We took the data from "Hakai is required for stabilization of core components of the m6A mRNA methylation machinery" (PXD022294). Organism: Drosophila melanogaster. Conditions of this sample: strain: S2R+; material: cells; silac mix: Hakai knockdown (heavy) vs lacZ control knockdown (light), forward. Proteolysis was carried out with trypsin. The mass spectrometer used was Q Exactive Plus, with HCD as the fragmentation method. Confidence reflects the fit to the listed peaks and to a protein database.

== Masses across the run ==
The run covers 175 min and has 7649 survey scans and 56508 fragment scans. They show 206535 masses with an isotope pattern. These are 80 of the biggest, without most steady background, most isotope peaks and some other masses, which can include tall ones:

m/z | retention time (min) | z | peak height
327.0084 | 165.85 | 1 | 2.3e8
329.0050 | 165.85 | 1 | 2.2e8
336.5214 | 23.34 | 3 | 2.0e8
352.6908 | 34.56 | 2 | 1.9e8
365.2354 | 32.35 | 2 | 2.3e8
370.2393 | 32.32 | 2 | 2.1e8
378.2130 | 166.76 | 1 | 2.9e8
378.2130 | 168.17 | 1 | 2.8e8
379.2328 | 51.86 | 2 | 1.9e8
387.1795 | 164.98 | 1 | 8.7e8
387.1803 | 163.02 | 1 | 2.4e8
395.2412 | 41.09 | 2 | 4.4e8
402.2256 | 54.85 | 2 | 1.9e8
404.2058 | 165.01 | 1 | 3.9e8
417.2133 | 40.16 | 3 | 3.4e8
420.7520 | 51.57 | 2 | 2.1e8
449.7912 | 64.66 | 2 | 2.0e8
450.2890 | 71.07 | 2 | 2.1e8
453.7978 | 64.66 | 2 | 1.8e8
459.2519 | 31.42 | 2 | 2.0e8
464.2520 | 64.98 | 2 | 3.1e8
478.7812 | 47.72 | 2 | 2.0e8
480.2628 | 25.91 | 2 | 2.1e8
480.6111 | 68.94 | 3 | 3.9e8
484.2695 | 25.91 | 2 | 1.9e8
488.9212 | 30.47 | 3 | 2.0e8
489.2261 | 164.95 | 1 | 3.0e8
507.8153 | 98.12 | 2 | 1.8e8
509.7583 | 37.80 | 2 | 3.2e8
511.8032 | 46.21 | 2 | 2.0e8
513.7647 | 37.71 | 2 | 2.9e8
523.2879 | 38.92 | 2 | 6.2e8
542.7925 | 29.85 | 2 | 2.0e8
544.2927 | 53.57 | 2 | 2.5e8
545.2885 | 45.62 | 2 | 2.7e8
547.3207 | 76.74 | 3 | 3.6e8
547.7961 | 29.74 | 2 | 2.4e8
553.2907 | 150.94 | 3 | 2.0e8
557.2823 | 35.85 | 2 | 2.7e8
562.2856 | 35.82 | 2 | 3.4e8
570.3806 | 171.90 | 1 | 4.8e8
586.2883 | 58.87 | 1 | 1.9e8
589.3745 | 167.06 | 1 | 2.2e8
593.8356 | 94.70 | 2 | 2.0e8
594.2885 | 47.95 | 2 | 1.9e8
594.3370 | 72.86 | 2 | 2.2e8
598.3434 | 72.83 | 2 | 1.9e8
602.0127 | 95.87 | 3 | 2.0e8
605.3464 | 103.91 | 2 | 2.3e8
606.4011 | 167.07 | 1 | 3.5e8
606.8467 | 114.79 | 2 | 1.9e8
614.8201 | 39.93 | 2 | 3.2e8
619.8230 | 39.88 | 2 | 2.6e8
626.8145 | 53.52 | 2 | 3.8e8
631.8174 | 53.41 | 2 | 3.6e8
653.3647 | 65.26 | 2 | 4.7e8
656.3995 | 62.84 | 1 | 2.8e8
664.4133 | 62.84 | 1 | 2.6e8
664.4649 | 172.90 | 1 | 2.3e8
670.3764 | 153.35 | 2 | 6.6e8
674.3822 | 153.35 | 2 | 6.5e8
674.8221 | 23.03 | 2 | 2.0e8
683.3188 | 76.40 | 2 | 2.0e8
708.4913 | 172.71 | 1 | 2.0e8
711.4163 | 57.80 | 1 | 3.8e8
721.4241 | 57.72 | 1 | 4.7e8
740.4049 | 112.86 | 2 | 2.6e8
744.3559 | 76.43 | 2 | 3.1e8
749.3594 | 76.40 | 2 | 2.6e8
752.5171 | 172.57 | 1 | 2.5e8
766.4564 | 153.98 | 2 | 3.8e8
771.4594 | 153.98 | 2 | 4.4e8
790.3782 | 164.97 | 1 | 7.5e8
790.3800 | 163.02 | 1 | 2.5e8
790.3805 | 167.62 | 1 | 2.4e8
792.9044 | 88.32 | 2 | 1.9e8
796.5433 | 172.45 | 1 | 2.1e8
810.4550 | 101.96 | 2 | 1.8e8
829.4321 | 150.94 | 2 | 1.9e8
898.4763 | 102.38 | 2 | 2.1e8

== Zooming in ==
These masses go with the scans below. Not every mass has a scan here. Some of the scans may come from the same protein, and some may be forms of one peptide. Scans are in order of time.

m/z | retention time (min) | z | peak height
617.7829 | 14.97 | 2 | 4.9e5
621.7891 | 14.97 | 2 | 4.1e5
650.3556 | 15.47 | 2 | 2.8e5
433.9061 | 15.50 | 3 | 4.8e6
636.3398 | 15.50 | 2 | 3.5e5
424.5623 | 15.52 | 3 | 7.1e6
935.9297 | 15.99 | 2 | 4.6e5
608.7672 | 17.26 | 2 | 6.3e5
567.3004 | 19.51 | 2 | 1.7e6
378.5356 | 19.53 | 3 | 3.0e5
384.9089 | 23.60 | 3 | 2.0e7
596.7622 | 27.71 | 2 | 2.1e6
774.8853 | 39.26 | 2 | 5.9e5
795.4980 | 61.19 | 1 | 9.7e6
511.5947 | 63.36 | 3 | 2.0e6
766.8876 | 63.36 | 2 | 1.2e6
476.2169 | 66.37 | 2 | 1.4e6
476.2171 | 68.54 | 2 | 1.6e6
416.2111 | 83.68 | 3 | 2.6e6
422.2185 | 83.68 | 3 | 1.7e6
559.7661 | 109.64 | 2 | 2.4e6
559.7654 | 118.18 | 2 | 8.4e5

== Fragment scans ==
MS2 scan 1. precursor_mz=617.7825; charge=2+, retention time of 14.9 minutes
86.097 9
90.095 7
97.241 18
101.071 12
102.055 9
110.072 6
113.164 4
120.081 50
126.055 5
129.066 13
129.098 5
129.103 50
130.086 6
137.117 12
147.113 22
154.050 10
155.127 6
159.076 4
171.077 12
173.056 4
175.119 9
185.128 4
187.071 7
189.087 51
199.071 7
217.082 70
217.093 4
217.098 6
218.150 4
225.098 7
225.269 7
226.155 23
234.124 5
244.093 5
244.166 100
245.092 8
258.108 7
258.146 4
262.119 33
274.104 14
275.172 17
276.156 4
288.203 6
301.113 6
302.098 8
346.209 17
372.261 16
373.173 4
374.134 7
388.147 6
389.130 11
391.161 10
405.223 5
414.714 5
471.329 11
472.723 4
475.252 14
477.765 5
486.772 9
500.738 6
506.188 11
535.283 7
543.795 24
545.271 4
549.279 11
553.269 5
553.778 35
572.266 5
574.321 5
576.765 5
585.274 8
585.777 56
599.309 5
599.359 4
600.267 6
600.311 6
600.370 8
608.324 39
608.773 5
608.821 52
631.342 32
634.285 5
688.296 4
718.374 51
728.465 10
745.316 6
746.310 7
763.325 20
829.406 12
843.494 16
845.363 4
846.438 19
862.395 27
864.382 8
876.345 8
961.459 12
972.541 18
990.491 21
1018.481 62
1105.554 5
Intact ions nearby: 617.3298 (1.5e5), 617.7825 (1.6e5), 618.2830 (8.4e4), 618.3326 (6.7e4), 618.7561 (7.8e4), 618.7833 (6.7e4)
Interpretation: SEGDQSGVEAGAK
Chance of being right: 0.99
Protein: LD30155p (lost, Q9VN21)
Annotation: 101.071 immonium Q | 102.055 immonium E | 129.103 y1-H2O | 130.086 y1-NH3 | 147.113 y1 | 189.087 a2 | 199.071 b2-H2O | 217.082 b2 | 218.150 y2 | 258.108 internal EAG | 258.146 y3-NH3 | 274.104 b3 | 275.172 y3 | 301.113 internal GDQ | 302.098 internal EGD | 346.209 y4 | 373.173 internal SGVE | 388.147 internal GDQS | 389.130 b4 | 414.714 y9-H2O²⁺ | 472.723 y10-NH3²⁺ | 475.252 y5 | 500.738 y11-H2O²⁺ | 574.321 y6 | 608.773 parent-H2O²⁺ | 631.342 y7 | 718.374 y8 | 829.406 y9-NH3 | 846.438 y9 | 961.459 y10 | 1018.481 y11
Likely also present: FNEDKEVKPK, 2+, precursor 617.33. Ions: 244.166 y2 | 262.119 b2 | 372.261 y3 | 391.161 b3 | 471.329 y4 | 506.188 b4 | 600.370 y5 | 634.285 b5 | 728.465 y6 | 763.325 b6 | 843.494 y7 | 862.395 b7 | 972.541 y8 | 990.491 b8

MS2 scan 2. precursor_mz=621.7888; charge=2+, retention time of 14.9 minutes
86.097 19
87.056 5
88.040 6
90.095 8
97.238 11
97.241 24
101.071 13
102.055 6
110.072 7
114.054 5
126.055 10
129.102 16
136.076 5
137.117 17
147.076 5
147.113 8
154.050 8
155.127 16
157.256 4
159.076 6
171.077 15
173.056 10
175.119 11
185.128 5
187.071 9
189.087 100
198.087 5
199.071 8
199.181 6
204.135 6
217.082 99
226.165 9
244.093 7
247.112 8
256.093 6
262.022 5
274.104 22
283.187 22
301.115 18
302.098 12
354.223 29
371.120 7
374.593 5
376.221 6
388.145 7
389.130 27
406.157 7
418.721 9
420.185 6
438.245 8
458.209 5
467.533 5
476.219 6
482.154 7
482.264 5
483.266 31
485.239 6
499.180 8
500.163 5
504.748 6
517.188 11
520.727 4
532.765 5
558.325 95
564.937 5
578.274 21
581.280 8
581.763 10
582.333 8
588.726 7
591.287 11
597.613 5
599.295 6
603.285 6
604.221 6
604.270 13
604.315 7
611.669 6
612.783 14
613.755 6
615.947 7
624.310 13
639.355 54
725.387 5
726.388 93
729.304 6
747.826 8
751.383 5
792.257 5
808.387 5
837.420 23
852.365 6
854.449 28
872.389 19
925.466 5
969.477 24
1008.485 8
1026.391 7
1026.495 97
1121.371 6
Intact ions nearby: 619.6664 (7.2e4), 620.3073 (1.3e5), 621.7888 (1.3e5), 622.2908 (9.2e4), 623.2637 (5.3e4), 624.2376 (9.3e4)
Against scan 1, this peptide measures about 8.01 Da heavier. Shared peaks include scan 1's b2, b3 and b4. Moved by the same mass: scan 1's y1 to 155.127, y2 to 226.165, y3 to 283.187, y4 to 354.223, y5 to 483.266.
Interpretation: SEGDQSGVEAGAK[Label:13C(6)15N(2)]
Chance of being right: 0.99
Protein: LD30155p (lost, Q9VN21)
Annotation: 88.040 immonium D | 101.071 immonium Q | 102.055 immonium E | 137.117 y1-H2O | 155.127 y1 | 159.076 internal EG-CO | 173.056 internal GD | 187.071 internal EG | 189.087 a2 | 199.071 b2-H2O | 217.082 b2 | 226.165 y2 | 244.093 internal DQ | 256.093 b3-H2O | 274.104 b3 | 283.187 y3 | 301.115 internal GDQ | 302.098 internal EGD | 354.223 y4 | 371.120 b4-H2O | 388.145 internal GDQS | 389.130 b4 | 418.721 y9-H2O²⁺ | 483.266 y5 | 485.239 y10²⁺ | 499.180 b5-H2O | 500.163 b5-NH3 | 504.748 y11-H2O²⁺ | 517.188 b5 | 578.274 y12²⁺ | 582.333 y6 | 604.221 b6 | 612.783 parent-H2O²⁺ | 639.355 y7 | 726.388 y8 | 837.420 y9-NH3 | 854.449 y9 | 969.477 y10 | 1008.485 y11-H2O | 1026.495 y11

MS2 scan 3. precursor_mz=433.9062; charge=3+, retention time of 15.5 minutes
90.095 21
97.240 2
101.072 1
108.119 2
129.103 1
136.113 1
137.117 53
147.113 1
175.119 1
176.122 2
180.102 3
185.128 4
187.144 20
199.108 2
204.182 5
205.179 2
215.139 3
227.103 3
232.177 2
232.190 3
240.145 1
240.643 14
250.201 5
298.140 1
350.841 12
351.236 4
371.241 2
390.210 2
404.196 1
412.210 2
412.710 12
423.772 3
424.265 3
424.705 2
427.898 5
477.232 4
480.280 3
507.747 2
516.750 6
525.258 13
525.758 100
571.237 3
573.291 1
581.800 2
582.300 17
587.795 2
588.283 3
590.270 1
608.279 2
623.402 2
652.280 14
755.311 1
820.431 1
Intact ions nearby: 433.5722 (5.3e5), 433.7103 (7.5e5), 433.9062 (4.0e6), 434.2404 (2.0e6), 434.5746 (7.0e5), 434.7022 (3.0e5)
Interpretation: K[Label:13C(6)15N(2)]LPEAGTDER[Label:13C(6)15N(4)]R[Label:13C(6)15N(4)]
Chance of being right: 0.99
Protein: LD30155p (lost, Q9VN21)
Annotation: 176.122 y2²⁺ | 185.128 y1 | 199.108 internal PE-CO | 227.103 internal PE | 232.190 b2-H2O | 240.643 y3²⁺ | 250.201 b2 | 298.140 internal PEA | 350.841 y9³⁺ | 351.236 y2 | 404.196 y7-NH3²⁺ | 412.710 y7²⁺ | 427.898 parent-H2O³⁺ | 477.232 y8²⁺ | 480.280 y3 | 516.750 y9-H2O²⁺ | 525.758 y9²⁺ | 571.237 internal PEAGTD | 573.291 y10-H2O²⁺ | 582.300 y10²⁺ | 820.431 b8

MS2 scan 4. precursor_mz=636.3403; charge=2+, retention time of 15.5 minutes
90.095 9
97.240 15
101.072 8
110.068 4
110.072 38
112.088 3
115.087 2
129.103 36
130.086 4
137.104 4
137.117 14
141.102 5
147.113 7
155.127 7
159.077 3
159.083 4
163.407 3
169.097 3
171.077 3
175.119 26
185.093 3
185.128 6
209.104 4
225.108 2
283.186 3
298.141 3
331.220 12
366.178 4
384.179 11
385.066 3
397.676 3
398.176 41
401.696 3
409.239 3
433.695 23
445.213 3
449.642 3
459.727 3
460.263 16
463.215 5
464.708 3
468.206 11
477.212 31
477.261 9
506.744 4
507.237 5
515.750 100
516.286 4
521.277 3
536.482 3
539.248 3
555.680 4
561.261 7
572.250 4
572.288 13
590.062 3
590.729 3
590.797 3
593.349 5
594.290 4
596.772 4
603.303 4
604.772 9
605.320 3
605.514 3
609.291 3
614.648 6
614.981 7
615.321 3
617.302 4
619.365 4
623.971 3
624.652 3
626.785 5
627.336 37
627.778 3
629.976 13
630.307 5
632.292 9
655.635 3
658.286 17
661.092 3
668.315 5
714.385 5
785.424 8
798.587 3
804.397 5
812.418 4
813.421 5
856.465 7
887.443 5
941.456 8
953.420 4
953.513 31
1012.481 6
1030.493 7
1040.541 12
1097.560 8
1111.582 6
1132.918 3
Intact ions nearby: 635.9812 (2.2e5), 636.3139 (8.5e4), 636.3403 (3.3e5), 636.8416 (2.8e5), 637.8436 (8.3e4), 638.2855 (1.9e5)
Interpretation: KLPEAGTDERR
Chance of being right: 0.95
Protein: LD30155p (lost, Q9VN21)
Annotation: 112.088 immonium R-NH3 | 175.119 y1 | 298.141 internal PEA | 331.220 y2 | 460.263 y3 | 506.744 y9-H2O²⁺ | 507.237 y9-NH3²⁺ | 515.750 y9²⁺ | 572.288 y10²⁺ | 627.336 parent-H2O²⁺ | 804.397 y7 | 812.418 b8 | 941.456 b9 | 1012.481 y9-H2O | 1030.493 y9 | 1097.560 b10

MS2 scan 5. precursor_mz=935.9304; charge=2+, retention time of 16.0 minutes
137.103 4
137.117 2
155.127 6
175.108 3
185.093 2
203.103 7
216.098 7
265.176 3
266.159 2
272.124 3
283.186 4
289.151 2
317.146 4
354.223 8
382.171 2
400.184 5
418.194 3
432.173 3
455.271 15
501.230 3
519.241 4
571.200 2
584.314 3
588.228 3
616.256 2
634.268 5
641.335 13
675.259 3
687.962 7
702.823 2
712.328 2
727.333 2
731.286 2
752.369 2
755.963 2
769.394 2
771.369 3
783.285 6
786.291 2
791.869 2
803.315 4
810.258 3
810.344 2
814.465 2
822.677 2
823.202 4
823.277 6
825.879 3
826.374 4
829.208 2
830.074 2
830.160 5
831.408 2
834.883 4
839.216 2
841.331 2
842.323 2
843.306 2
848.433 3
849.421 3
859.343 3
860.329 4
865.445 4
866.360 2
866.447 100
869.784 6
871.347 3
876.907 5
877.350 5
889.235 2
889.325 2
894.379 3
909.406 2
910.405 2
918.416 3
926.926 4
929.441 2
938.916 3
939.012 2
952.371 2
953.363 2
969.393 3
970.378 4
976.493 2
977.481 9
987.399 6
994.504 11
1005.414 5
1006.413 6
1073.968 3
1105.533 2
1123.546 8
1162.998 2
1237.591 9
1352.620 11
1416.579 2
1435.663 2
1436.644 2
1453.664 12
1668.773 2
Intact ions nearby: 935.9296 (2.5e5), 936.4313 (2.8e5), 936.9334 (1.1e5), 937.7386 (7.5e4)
Interpretation: TTSQTDNEQPQGETAQK[Label:13C(6)15N(2)]
Chance of being right: 0.99
Protein: LD30155p (lost, Q9VN21)
Annotation: 137.117 y1-H2O | 155.127 y1 | 175.108 a2 | 185.093 b2-H2O | 203.103 b2 | 216.098 internal SQ | 265.176 y2-H2O | 266.159 y2-NH3 | 272.124 b3-H2O | 283.186 y2 | 317.146 internal TSQ | 354.223 y3 | 400.184 b4-H2O | 418.194 b4 | 432.173 internal SQTD | 455.271 y4 | 501.230 b5-H2O | 519.241 b5 | 584.314 y5 | 616.256 b6-H2O | 634.268 b6 | 641.335 y6 | 727.333 y13²⁺ | 731.286 b7-NH3 | 752.369 y7-NH3 | 769.394 y7 | 825.879 y15-H2O²⁺ | 826.374 y15-NH3²⁺ | 834.883 y15²⁺ | 848.433 y8-H2O | 849.421 y8-NH3 | 859.343 b8-H2O | 860.329 b8-NH3 | 866.447 y8 | 877.350 b8 | 926.926 parent-H2O²⁺ | 976.493 y9-H2O | 977.481 y9-NH3 | 987.399 b9-H2O | 994.504 y9 | 1005.414 b9 | 1006.413 b9 13C | 1105.533 y10-H2O | 1123.546 y10 | 1237.591 y11 | 1352.620 y12 | 1416.579 b13 | 1435.663 y13-H2O | 1436.644 y13-NH3 | 1453.664 y13

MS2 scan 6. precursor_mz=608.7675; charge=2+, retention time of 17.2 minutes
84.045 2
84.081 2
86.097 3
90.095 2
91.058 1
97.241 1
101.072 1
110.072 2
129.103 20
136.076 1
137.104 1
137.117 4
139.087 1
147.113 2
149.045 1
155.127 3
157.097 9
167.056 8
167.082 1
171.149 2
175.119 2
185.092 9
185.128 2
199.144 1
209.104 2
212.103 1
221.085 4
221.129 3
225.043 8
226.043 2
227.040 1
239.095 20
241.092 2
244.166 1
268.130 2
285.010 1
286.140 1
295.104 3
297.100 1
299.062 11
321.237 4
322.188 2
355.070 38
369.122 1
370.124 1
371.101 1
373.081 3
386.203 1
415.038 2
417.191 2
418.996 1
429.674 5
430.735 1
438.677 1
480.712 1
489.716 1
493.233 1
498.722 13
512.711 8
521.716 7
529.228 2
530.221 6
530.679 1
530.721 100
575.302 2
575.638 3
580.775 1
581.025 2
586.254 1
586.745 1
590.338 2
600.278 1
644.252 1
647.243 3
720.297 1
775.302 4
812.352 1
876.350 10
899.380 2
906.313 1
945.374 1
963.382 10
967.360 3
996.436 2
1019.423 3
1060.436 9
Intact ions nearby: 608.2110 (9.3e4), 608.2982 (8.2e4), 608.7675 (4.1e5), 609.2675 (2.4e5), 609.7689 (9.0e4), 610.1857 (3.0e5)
Interpretation: GVPSTQDDM[Oxidation]DK[Label:13C(6)15N(2)]
Chance of being right: 0.99
Protein: LD30155p (lost, Q9VN21)
Annotation: 84.045 immonium Q-NH3 | 101.072 immonium Q | 129.103 a2 | 137.117 y1-H2O | 139.087 b2-H2O | 155.127 y1 | 157.097 b2 | 167.082 internal PS-H2O | 185.092 internal PS | 268.130 internal PST-H2O | 286.140 internal PST | 417.191 y3 | 429.674 y7-H2O²⁺ | 438.677 y7²⁺ | 498.722 y9-CH4SO²⁺ | 521.716 y9-H2O²⁺ | 529.228 internal PSTQD | 530.721 y9²⁺ | 644.252 internal PSTQDD | 647.243 y5 | 775.302 y6 | 812.352 y7-CH4SO | 876.350 y7 | 899.380 y8-CH4SO | 945.374 y8-H2O | 963.382 y8 | 996.436 y9-CH4SO | 1060.436 y9

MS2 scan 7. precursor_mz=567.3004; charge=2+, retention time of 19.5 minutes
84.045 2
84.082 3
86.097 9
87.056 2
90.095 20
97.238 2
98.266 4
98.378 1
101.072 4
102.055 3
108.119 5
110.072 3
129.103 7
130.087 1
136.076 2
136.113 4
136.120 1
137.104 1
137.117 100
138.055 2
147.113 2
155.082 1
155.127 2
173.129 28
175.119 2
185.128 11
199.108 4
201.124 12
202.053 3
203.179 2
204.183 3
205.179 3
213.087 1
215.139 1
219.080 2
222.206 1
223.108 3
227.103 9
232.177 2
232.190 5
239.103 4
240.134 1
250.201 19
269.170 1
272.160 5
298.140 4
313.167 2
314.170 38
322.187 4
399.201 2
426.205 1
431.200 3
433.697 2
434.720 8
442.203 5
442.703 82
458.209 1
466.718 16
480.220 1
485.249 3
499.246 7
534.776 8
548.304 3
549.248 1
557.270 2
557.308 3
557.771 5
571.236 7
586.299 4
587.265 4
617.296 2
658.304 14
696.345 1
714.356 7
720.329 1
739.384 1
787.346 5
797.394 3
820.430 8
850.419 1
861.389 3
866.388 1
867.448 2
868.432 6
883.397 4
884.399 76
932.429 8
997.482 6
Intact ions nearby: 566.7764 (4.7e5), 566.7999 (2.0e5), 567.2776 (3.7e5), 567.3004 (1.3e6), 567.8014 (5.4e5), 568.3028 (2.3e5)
Against scan 3, the neutral mass is about 166.11 Da lighter. The peaks in common include that scan's b2, b8 and y1. Moved by the same mass, divided by the ion's charge: that scan's y3 to 314.170 (y2 here), y9²⁺ to 442.703 (y8²⁺ here), y10²⁺ to 499.246 (y9²⁺ here).
Interpretation: K[Label:13C(6)15N(2)]LPEAGTDER[Label:13C(6)15N(4)]
Chance of being right: 0.99
Protein: LD30155p (lost, Q9VN21)
Annotation: 84.045 immonium E-H2O | 86.097 immonium L/I | 102.055 immonium E | 185.128 y1 | 199.108 internal PE-CO | 222.206 a2 | 227.103 internal PE | 232.190 b2-H2O | 250.201 b2 | 298.140 internal PEA | 314.170 y2 | 433.697 y8-H2O²⁺ | 442.703 y8²⁺ | 499.246 y9²⁺ | 571.236 internal PEAGTD | 587.265 y5 | 658.304 y6 | 787.346 y7 | 820.430 b8 | 866.388 y8-H2O | 884.399 y8 | 997.482 y9

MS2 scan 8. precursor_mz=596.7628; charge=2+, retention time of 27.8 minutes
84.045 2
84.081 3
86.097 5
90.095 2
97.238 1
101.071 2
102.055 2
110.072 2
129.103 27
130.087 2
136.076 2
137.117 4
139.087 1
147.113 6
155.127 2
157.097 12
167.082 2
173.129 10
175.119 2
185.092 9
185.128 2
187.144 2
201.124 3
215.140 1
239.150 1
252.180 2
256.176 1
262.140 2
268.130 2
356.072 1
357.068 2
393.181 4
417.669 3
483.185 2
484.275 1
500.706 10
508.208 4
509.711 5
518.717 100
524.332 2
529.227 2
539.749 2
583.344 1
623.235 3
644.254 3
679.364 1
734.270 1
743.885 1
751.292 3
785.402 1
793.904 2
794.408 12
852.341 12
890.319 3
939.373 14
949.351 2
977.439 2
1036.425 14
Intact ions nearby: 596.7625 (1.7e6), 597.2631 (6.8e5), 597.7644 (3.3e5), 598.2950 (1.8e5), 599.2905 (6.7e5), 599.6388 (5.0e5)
Compared with scan 6, the neutral mass is about 24.01 Da lighter. Shared peaks include scan 6's b2. Moved by the same mass: that scan's y3 to 393.181, y5 to 623.235, y6 to 751.292, y7 to 852.341, y8 to 939.373.
Interpretation: GVPSTQDDMDK
Chance of being right: 0.99
Protein: LD30155p (lost, Q9VN21)
Annotation: 84.045 immonium Q-NH3 | 84.081 immonium K-NH3 | 101.071 immonium Q | 129.103 a2 | 130.087 y1-NH3 | 139.087 b2-H2O | 147.113 y1 | 157.097 b2 | 167.082 internal PS-H2O | 185.092 internal PS | 262.140 y2 | 393.181 y3 | 417.669 y7-H2O²⁺ | 508.208 y4 | 509.711 y9-H2O²⁺ | 518.717 y9²⁺ | 529.227 internal PSTQD | 623.235 y5 | 644.254 internal PSTQDD | 734.270 y6-NH3 | 751.292 y6 | 852.341 y7 | 939.373 y8 | 1036.425 y9

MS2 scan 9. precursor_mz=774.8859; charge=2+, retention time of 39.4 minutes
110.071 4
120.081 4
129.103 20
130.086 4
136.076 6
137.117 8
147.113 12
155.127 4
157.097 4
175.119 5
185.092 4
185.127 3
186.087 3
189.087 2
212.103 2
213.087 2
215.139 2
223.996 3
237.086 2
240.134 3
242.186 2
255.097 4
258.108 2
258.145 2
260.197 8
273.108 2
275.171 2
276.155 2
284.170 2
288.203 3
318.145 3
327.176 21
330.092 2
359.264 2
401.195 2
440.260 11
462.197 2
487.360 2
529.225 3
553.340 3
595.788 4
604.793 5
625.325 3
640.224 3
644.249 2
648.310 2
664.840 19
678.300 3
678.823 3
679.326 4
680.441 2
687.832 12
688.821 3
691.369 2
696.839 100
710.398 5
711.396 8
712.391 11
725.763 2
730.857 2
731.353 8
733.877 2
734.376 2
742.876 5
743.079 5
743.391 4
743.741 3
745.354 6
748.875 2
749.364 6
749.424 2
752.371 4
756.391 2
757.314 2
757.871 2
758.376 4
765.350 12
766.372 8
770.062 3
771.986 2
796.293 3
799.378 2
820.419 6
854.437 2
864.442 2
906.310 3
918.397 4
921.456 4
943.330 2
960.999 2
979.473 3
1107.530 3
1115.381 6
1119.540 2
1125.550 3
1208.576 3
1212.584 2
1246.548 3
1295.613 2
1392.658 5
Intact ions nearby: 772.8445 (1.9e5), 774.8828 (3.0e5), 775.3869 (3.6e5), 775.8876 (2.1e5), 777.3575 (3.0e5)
Relative to scan 6, this peptide measures about 332.24 Da heavier. Recurring here: scan 6's b2. Moved by the same mass: that scan's y1 to 487.360 (y4 here), y3 to 749.424 (y6 here), y5 to 979.473 (y8 here), y6 to 1107.530 (y9 here), y7 to 1208.576 (y10 here).
Interpretation: GVPSTQDDM[Oxidation]DKVLK
Chance of being right: 0.99
Protein: LD30155p (lost, Q9VN21)
Annotation: 129.103 a2 | 130.086 y1-NH3 | 147.113 y1 | 157.097 b2 | 242.186 y2-H2O | 260.197 y2 | 359.264 y3 | 487.360 y4 | 529.225 internal PSTQD | 595.788 y10-H2O²⁺ | 604.793 y10²⁺ | 644.249 internal PSTQDD | 648.310 y11²⁺ | 664.840 y12-CH4SO²⁺ | 687.832 y12-H2O²⁺ | 696.839 y12²⁺ | 749.424 y6 | 766.372 parent-NH3²⁺ | 864.442 y7 | 979.473 y8 | 1107.530 y9 | 1208.576 y10 | 1295.613 y11 | 1392.658 y12

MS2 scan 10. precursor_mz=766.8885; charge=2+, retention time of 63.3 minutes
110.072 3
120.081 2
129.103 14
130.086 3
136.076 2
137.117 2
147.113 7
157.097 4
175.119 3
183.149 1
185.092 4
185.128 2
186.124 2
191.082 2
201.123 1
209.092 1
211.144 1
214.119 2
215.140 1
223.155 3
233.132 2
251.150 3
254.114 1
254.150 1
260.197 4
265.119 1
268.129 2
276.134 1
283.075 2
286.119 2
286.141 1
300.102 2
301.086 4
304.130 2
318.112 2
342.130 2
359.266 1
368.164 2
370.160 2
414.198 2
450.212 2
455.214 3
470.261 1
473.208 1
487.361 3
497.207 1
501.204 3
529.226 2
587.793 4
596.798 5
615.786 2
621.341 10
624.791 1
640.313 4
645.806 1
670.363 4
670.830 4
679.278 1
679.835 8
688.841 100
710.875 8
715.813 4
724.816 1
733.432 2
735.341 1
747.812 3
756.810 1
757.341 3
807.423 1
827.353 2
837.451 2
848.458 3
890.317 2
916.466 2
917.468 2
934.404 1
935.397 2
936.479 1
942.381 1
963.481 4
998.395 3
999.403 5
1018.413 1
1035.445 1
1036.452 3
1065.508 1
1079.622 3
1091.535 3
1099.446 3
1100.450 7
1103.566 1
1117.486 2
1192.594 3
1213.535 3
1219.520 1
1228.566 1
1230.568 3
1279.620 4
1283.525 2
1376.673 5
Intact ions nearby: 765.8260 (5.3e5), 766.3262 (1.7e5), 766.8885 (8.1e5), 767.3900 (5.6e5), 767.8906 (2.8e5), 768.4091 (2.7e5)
Compared with scan 9, this peptide measures about 15.99 Da lighter. Recurring here: that scan's b2, y1, y2, y3 and y4. Shifted by that mass: scan 9's y6 to 733.432, y7 to 848.458, y8 to 963.481, y9 to 1091.535, y10 to 1192.594.
Interpretation: GVPSTQDDMDKVLK
Chance of being right: 0.99
Protein: LD30155p (lost, Q9VN21)
Annotation: 129.103 a2 | 130.086 y1-NH3 | 147.113 y1 | 157.097 b2 | 185.092 internal PS | 254.150 b3 | 260.197 y2 | 268.129 internal PST-H2O | 286.141 internal PST | 359.266 y3 | 414.198 internal PSTQ | 487.361 y4 | 529.226 internal PSTQD | 587.793 y10-H2O²⁺ | 596.798 y10²⁺ | 640.313 y11²⁺ | 679.835 y12-H2O²⁺ | 688.841 y12²⁺ | 733.432 y6 | 848.458 y7 | 963.481 y8 | 1091.535 y9 | 1192.594 y10 | 1279.620 y11 | 1376.673 y12

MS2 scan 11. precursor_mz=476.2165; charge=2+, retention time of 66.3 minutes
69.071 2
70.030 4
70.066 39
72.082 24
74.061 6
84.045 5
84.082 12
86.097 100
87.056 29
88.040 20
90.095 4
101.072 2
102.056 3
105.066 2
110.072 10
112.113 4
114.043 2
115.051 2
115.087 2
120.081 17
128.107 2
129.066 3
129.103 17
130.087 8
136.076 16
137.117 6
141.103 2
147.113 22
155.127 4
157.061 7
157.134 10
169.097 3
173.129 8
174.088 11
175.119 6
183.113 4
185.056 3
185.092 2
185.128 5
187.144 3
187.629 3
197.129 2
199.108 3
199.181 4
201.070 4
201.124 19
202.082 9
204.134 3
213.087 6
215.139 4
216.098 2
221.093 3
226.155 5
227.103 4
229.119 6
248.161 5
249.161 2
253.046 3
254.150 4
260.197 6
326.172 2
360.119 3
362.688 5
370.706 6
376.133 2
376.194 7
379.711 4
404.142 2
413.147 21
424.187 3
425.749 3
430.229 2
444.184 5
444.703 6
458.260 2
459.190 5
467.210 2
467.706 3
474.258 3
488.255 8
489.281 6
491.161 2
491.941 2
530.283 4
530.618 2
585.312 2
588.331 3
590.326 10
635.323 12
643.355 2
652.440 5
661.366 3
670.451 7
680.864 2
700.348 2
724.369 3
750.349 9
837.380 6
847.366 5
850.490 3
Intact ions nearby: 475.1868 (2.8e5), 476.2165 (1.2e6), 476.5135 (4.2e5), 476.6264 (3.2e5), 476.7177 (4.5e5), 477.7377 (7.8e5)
Interpretation: NSDFC[Nethylmaleimide]IK
Chance of being right: 0.99
Protein: LD30155p (lost, Q9VN21)
Annotation: 84.082 immonium K-NH3 | 86.097 immonium L/I | 87.056 a1 | 88.040 immonium D | 120.081 immonium F | 129.103 y1-H2O | 130.087 y1-NH3 | 147.113 y1 | 174.088 a2 | 185.056 b2-NH3 | 202.082 b2 | 260.197 y2 | 467.210 parent-H2O²⁺ | 467.706 parent-NH3²⁺ | 488.255 y3 | 491.161 internal DFC[Nethylmaleimide] | 635.323 y4 | 750.349 y5 | 837.380 y6

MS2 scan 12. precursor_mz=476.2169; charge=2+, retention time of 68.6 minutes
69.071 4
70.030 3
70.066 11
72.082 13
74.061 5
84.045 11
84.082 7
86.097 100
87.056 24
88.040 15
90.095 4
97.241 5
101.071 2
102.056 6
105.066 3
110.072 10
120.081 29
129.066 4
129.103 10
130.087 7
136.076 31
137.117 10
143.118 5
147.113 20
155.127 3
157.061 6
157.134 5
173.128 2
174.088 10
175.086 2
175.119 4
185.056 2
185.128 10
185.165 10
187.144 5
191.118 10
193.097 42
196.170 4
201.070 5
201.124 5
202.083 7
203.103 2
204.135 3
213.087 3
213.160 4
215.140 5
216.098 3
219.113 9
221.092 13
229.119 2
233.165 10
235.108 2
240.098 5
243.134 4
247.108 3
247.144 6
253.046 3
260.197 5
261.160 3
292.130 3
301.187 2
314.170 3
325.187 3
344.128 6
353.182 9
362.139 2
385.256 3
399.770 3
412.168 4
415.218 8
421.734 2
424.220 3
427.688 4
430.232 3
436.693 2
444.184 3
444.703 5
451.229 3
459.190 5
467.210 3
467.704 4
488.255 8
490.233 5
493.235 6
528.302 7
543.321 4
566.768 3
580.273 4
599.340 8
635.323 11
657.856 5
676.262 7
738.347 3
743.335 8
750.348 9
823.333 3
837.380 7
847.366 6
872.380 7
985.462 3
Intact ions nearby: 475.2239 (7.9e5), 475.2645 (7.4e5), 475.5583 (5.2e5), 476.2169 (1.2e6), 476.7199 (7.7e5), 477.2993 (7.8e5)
Same precursor as scan 11, but 2 min later. Recurring here: scan 11's b2, y1, y2, y3, y4, y5 and y6.
Interpretation: NSDFC[Nethylmaleimide]IK
Chance of being right: 0.99
Protein: LD30155p (lost, Q9VN21)
Annotation: 84.082 immonium K-NH3 | 86.097 immonium L/I | 87.056 a1 | 88.040 immonium D | 120.081 immonium F | 129.103 y1-H2O | 130.087 y1-NH3 | 147.113 y1 | 174.088 a2 | 185.056 b2-NH3 | 202.083 b2 | 260.197 y2 | 467.210 parent-H2O²⁺ | 467.704 parent-NH3²⁺ | 488.255 y3 | 635.323 y4 | 750.348 y5 | 837.380 y6

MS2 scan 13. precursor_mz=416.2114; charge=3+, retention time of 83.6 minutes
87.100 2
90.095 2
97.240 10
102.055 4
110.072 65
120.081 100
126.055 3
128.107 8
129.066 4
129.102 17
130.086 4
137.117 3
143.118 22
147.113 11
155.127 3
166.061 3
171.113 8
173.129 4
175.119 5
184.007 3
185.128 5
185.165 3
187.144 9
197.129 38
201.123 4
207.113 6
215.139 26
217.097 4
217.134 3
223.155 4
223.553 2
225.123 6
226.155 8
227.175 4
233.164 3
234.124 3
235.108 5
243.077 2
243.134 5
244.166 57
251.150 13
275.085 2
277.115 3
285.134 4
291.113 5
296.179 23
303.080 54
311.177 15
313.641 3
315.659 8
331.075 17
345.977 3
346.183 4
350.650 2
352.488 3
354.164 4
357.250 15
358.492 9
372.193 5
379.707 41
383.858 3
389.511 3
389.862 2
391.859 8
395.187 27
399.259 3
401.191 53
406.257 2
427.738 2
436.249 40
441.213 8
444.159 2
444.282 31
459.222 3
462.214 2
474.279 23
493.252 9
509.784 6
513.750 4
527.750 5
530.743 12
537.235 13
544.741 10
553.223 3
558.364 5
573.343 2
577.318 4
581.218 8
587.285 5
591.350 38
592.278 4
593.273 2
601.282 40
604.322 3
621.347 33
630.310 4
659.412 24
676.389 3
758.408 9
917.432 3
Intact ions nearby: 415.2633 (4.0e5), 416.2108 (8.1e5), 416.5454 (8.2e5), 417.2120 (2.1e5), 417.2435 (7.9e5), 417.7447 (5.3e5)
Interpretation: C[Nethylmaleimide]FLHFGNRK
Chance of being right: 0.99
Protein: LD30155p (lost, Q9VN21)
Annotation: 110.072 immonium H | 120.081 immonium F | 129.102 y1-H2O | 130.086 y1-NH3 | 147.113 y1 | 311.177 y5²⁺ | 313.641 b4²⁺ | 379.707 y6²⁺ | 427.738 y7-NH3²⁺ | 436.249 y7²⁺ | 474.279 y4 | 509.784 y8²⁺ | 604.322 y5-NH3 | 621.347 y5 | 758.408 y6

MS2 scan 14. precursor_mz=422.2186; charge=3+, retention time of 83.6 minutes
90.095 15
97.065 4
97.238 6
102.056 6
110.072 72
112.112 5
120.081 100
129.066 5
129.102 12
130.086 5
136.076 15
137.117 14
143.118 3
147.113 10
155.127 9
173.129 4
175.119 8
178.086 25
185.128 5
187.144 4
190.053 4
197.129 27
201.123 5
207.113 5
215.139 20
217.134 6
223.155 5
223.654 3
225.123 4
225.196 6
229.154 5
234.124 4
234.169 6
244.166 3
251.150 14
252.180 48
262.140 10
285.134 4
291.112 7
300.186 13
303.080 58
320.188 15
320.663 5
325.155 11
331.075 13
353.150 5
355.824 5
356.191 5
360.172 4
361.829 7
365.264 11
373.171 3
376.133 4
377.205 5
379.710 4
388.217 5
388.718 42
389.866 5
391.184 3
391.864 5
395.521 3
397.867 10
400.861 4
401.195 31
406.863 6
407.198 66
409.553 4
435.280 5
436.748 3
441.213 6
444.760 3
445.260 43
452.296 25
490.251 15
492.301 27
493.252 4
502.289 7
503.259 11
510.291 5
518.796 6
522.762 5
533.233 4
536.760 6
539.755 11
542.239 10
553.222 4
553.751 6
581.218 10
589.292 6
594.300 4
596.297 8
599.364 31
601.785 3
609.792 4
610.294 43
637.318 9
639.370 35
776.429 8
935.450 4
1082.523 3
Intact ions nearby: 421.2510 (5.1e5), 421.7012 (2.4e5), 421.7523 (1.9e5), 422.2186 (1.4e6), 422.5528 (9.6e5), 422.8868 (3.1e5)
Relative to scan 13, this peptide measures about 18.02 Da heavier. Shifted by that mass, divided by the ion's charge: that scan's y4 to 492.301, y5 to 639.370, y5²⁺ to 320.188, y6 to 776.429, y6²⁺ to 388.718.
Interpretation: C[Nethylmaleimide]FLHFGNR[Label:13C(6)15N(4)]K[Label:13C(6)15N(2)]
Chance of being right: 0.99
Protein: LD30155p (lost, Q9VN21)
Annotation: 110.072 immonium H | 120.081 immonium F | 137.117 y1-H2O | 155.127 y1 | 320.188 y5²⁺ | 376.133 b2 | 388.718 y6²⁺ | 435.280 y3 | 436.748 y7-NH3²⁺ | 445.260 y7²⁺ | 492.301 y4 | 518.796 y8²⁺ | 639.370 y5 | 776.429 y6

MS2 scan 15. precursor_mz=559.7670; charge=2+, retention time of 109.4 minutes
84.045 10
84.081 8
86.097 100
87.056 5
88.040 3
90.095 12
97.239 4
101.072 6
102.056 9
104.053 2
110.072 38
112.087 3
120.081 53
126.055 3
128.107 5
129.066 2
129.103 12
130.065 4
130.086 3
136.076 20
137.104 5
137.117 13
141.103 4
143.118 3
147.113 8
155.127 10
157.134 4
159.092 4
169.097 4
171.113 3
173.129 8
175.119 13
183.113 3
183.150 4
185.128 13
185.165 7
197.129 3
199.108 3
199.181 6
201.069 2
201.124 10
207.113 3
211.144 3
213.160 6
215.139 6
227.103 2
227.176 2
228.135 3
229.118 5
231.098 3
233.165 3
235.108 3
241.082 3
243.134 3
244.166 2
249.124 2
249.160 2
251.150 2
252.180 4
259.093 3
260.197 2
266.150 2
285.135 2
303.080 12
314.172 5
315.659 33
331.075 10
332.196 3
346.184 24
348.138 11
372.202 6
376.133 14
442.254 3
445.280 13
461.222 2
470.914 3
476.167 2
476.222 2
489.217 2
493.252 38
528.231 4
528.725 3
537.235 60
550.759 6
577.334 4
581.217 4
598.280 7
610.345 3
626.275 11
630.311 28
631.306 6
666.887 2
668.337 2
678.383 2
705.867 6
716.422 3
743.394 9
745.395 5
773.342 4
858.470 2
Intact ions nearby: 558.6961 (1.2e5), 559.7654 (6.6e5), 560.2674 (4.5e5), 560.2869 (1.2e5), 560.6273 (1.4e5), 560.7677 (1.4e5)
Against scan 13, this peptide measures about 128.09 Da lighter. Shifted by that mass, divided by the ion's charge: that scan's y4 to 346.184 (y3 here), y5 to 493.252 (y4 here), y6 to 630.311 (y5 here), y6²⁺ to 315.659 (y5²⁺ here), y7²⁺ to 372.202 (y6²⁺ here).
Interpretation: C[Nethylmaleimide]FLHFGNR
Chance of being right: 0.98
Protein: LD30155p (lost, Q9VN21)
Annotation: 86.097 immonium L/I | 87.056 immonium N | 110.072 immonium H | 112.087 immonium R-NH3 | 120.081 immonium F | 175.119 y1 | 201.069 a1 | 251.150 internal LH | 285.135 internal HF | 315.659 y5²⁺ | 346.184 y3 | 348.138 a2 | 372.202 y6²⁺ | 376.133 b2 | 461.222 a3 | 476.222 y4-NH3 | 489.217 b3 | 493.252 y4 | 550.759 parent-H2O²⁺ | 598.280 a4 | 626.275 b4 | 630.311 y5 | 743.394 y6 | 773.342 b5

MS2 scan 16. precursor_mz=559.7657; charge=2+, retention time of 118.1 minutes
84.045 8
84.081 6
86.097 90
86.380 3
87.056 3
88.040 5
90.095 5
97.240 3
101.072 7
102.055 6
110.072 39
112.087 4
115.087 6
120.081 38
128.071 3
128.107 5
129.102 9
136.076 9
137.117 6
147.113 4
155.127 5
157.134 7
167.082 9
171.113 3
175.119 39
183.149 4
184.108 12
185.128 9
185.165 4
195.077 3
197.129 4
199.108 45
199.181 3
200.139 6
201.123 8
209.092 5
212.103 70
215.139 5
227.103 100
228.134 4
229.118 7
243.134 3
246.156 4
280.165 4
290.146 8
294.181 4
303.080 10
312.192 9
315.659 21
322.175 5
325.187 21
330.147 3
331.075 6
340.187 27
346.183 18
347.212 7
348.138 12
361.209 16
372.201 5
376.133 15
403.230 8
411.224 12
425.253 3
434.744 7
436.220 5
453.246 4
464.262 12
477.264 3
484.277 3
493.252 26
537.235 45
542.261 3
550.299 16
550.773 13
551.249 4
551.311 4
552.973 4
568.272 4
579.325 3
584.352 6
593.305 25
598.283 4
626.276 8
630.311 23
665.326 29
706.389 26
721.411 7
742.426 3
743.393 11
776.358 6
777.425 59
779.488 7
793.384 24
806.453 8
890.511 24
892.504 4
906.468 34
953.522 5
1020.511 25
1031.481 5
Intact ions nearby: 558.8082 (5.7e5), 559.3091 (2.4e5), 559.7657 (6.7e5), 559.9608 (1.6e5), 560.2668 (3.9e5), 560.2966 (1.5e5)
Same precursor as scan 15, but 9 min later. Shared peaks include scan 15's b4, y1, y3, y4, y5, y5²⁺, y6 and y6²⁺.
Interpretation: C[Nethylmaleimide]FLHFGNR
Chance of being right: 0.95
Protein: LD30155p (lost, Q9VN21)
Annotation: 86.097 immonium L/I | 87.056 immonium N | 110.072 immonium H | 112.087 immonium R-NH3 | 120.081 immonium F | 175.119 y1 | 315.659 y5²⁺ | 346.183 y3 | 348.138 a2 | 372.201 y6²⁺ | 376.133 b2 | 493.252 y4 | 551.249 parent-NH3²⁺ | 598.283 a4 | 626.276 b4 | 630.311 y5 | 743.393 y6

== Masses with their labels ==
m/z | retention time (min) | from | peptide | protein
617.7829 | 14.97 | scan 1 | SEGDQSGVEAGAK | lost
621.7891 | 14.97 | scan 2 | SEGDQSGVEAGAK[Label:13C(6)15N(2)] | lost
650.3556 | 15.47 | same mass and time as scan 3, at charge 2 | K[Label:13C(6)15N(2)]LPEAGTDER[Label:13C(6)15N(4)]R[Label:13C(6)15N(4)] | lost
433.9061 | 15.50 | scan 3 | K[Label:13C(6)15N(2)]LPEAGTDER[Label:13C(6)15N(4)]R[Label:13C(6)15N(4)] | lost
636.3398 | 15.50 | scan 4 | KLPEAGTDERR | lost
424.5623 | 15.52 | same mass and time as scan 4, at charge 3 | KLPEAGTDERR | lost
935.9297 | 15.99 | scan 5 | TTSQTDNEQPQGETAQK[Label:13C(6)15N(2)] | lost
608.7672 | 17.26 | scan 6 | GVPSTQDDM[Oxidation]DK[Label:13C(6)15N(2)] | lost
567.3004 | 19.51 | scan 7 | K[Label:13C(6)15N(2)]LPEAGTDER[Label:13C(6)15N(4)] | lost
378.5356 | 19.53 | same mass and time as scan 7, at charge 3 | K[Label:13C(6)15N(2)]LPEAGTDER[Label:13C(6)15N(4)] | lost
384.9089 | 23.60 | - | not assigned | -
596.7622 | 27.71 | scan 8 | GVPSTQDDMDK | lost
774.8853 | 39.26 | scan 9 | GVPSTQDDM[Oxidation]DKVLK | lost
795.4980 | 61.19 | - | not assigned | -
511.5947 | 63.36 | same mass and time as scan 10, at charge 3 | GVPSTQDDMDKVLK | lost
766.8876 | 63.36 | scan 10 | GVPSTQDDMDKVLK | lost
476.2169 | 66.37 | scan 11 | NSDFC[Nethylmaleimide]IK | lost
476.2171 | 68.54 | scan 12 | NSDFC[Nethylmaleimide]IK | lost
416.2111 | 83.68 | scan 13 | C[Nethylmaleimide]FLHFGNRK | lost
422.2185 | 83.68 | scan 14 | C[Nethylmaleimide]FLHFGNR[Label:13C(6)15N(4)]K[Label:13C(6)15N(2)] | lost
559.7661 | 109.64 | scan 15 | C[Nethylmaleimide]FLHFGNR | lost
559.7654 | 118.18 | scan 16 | C[Nethylmaleimide]FLHFGNR | lost

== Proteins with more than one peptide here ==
- Scans 1, 2, 3, 4, 5, 6, 7, 8, 9, 10, 11, 12, 13, 14, 15 and 16: 9 peptides of LD30155p (lost, Q9VN21). These scans cover residues 312-328, 347-359, 364-374, 380-386 and 422-444 of its 545 residues.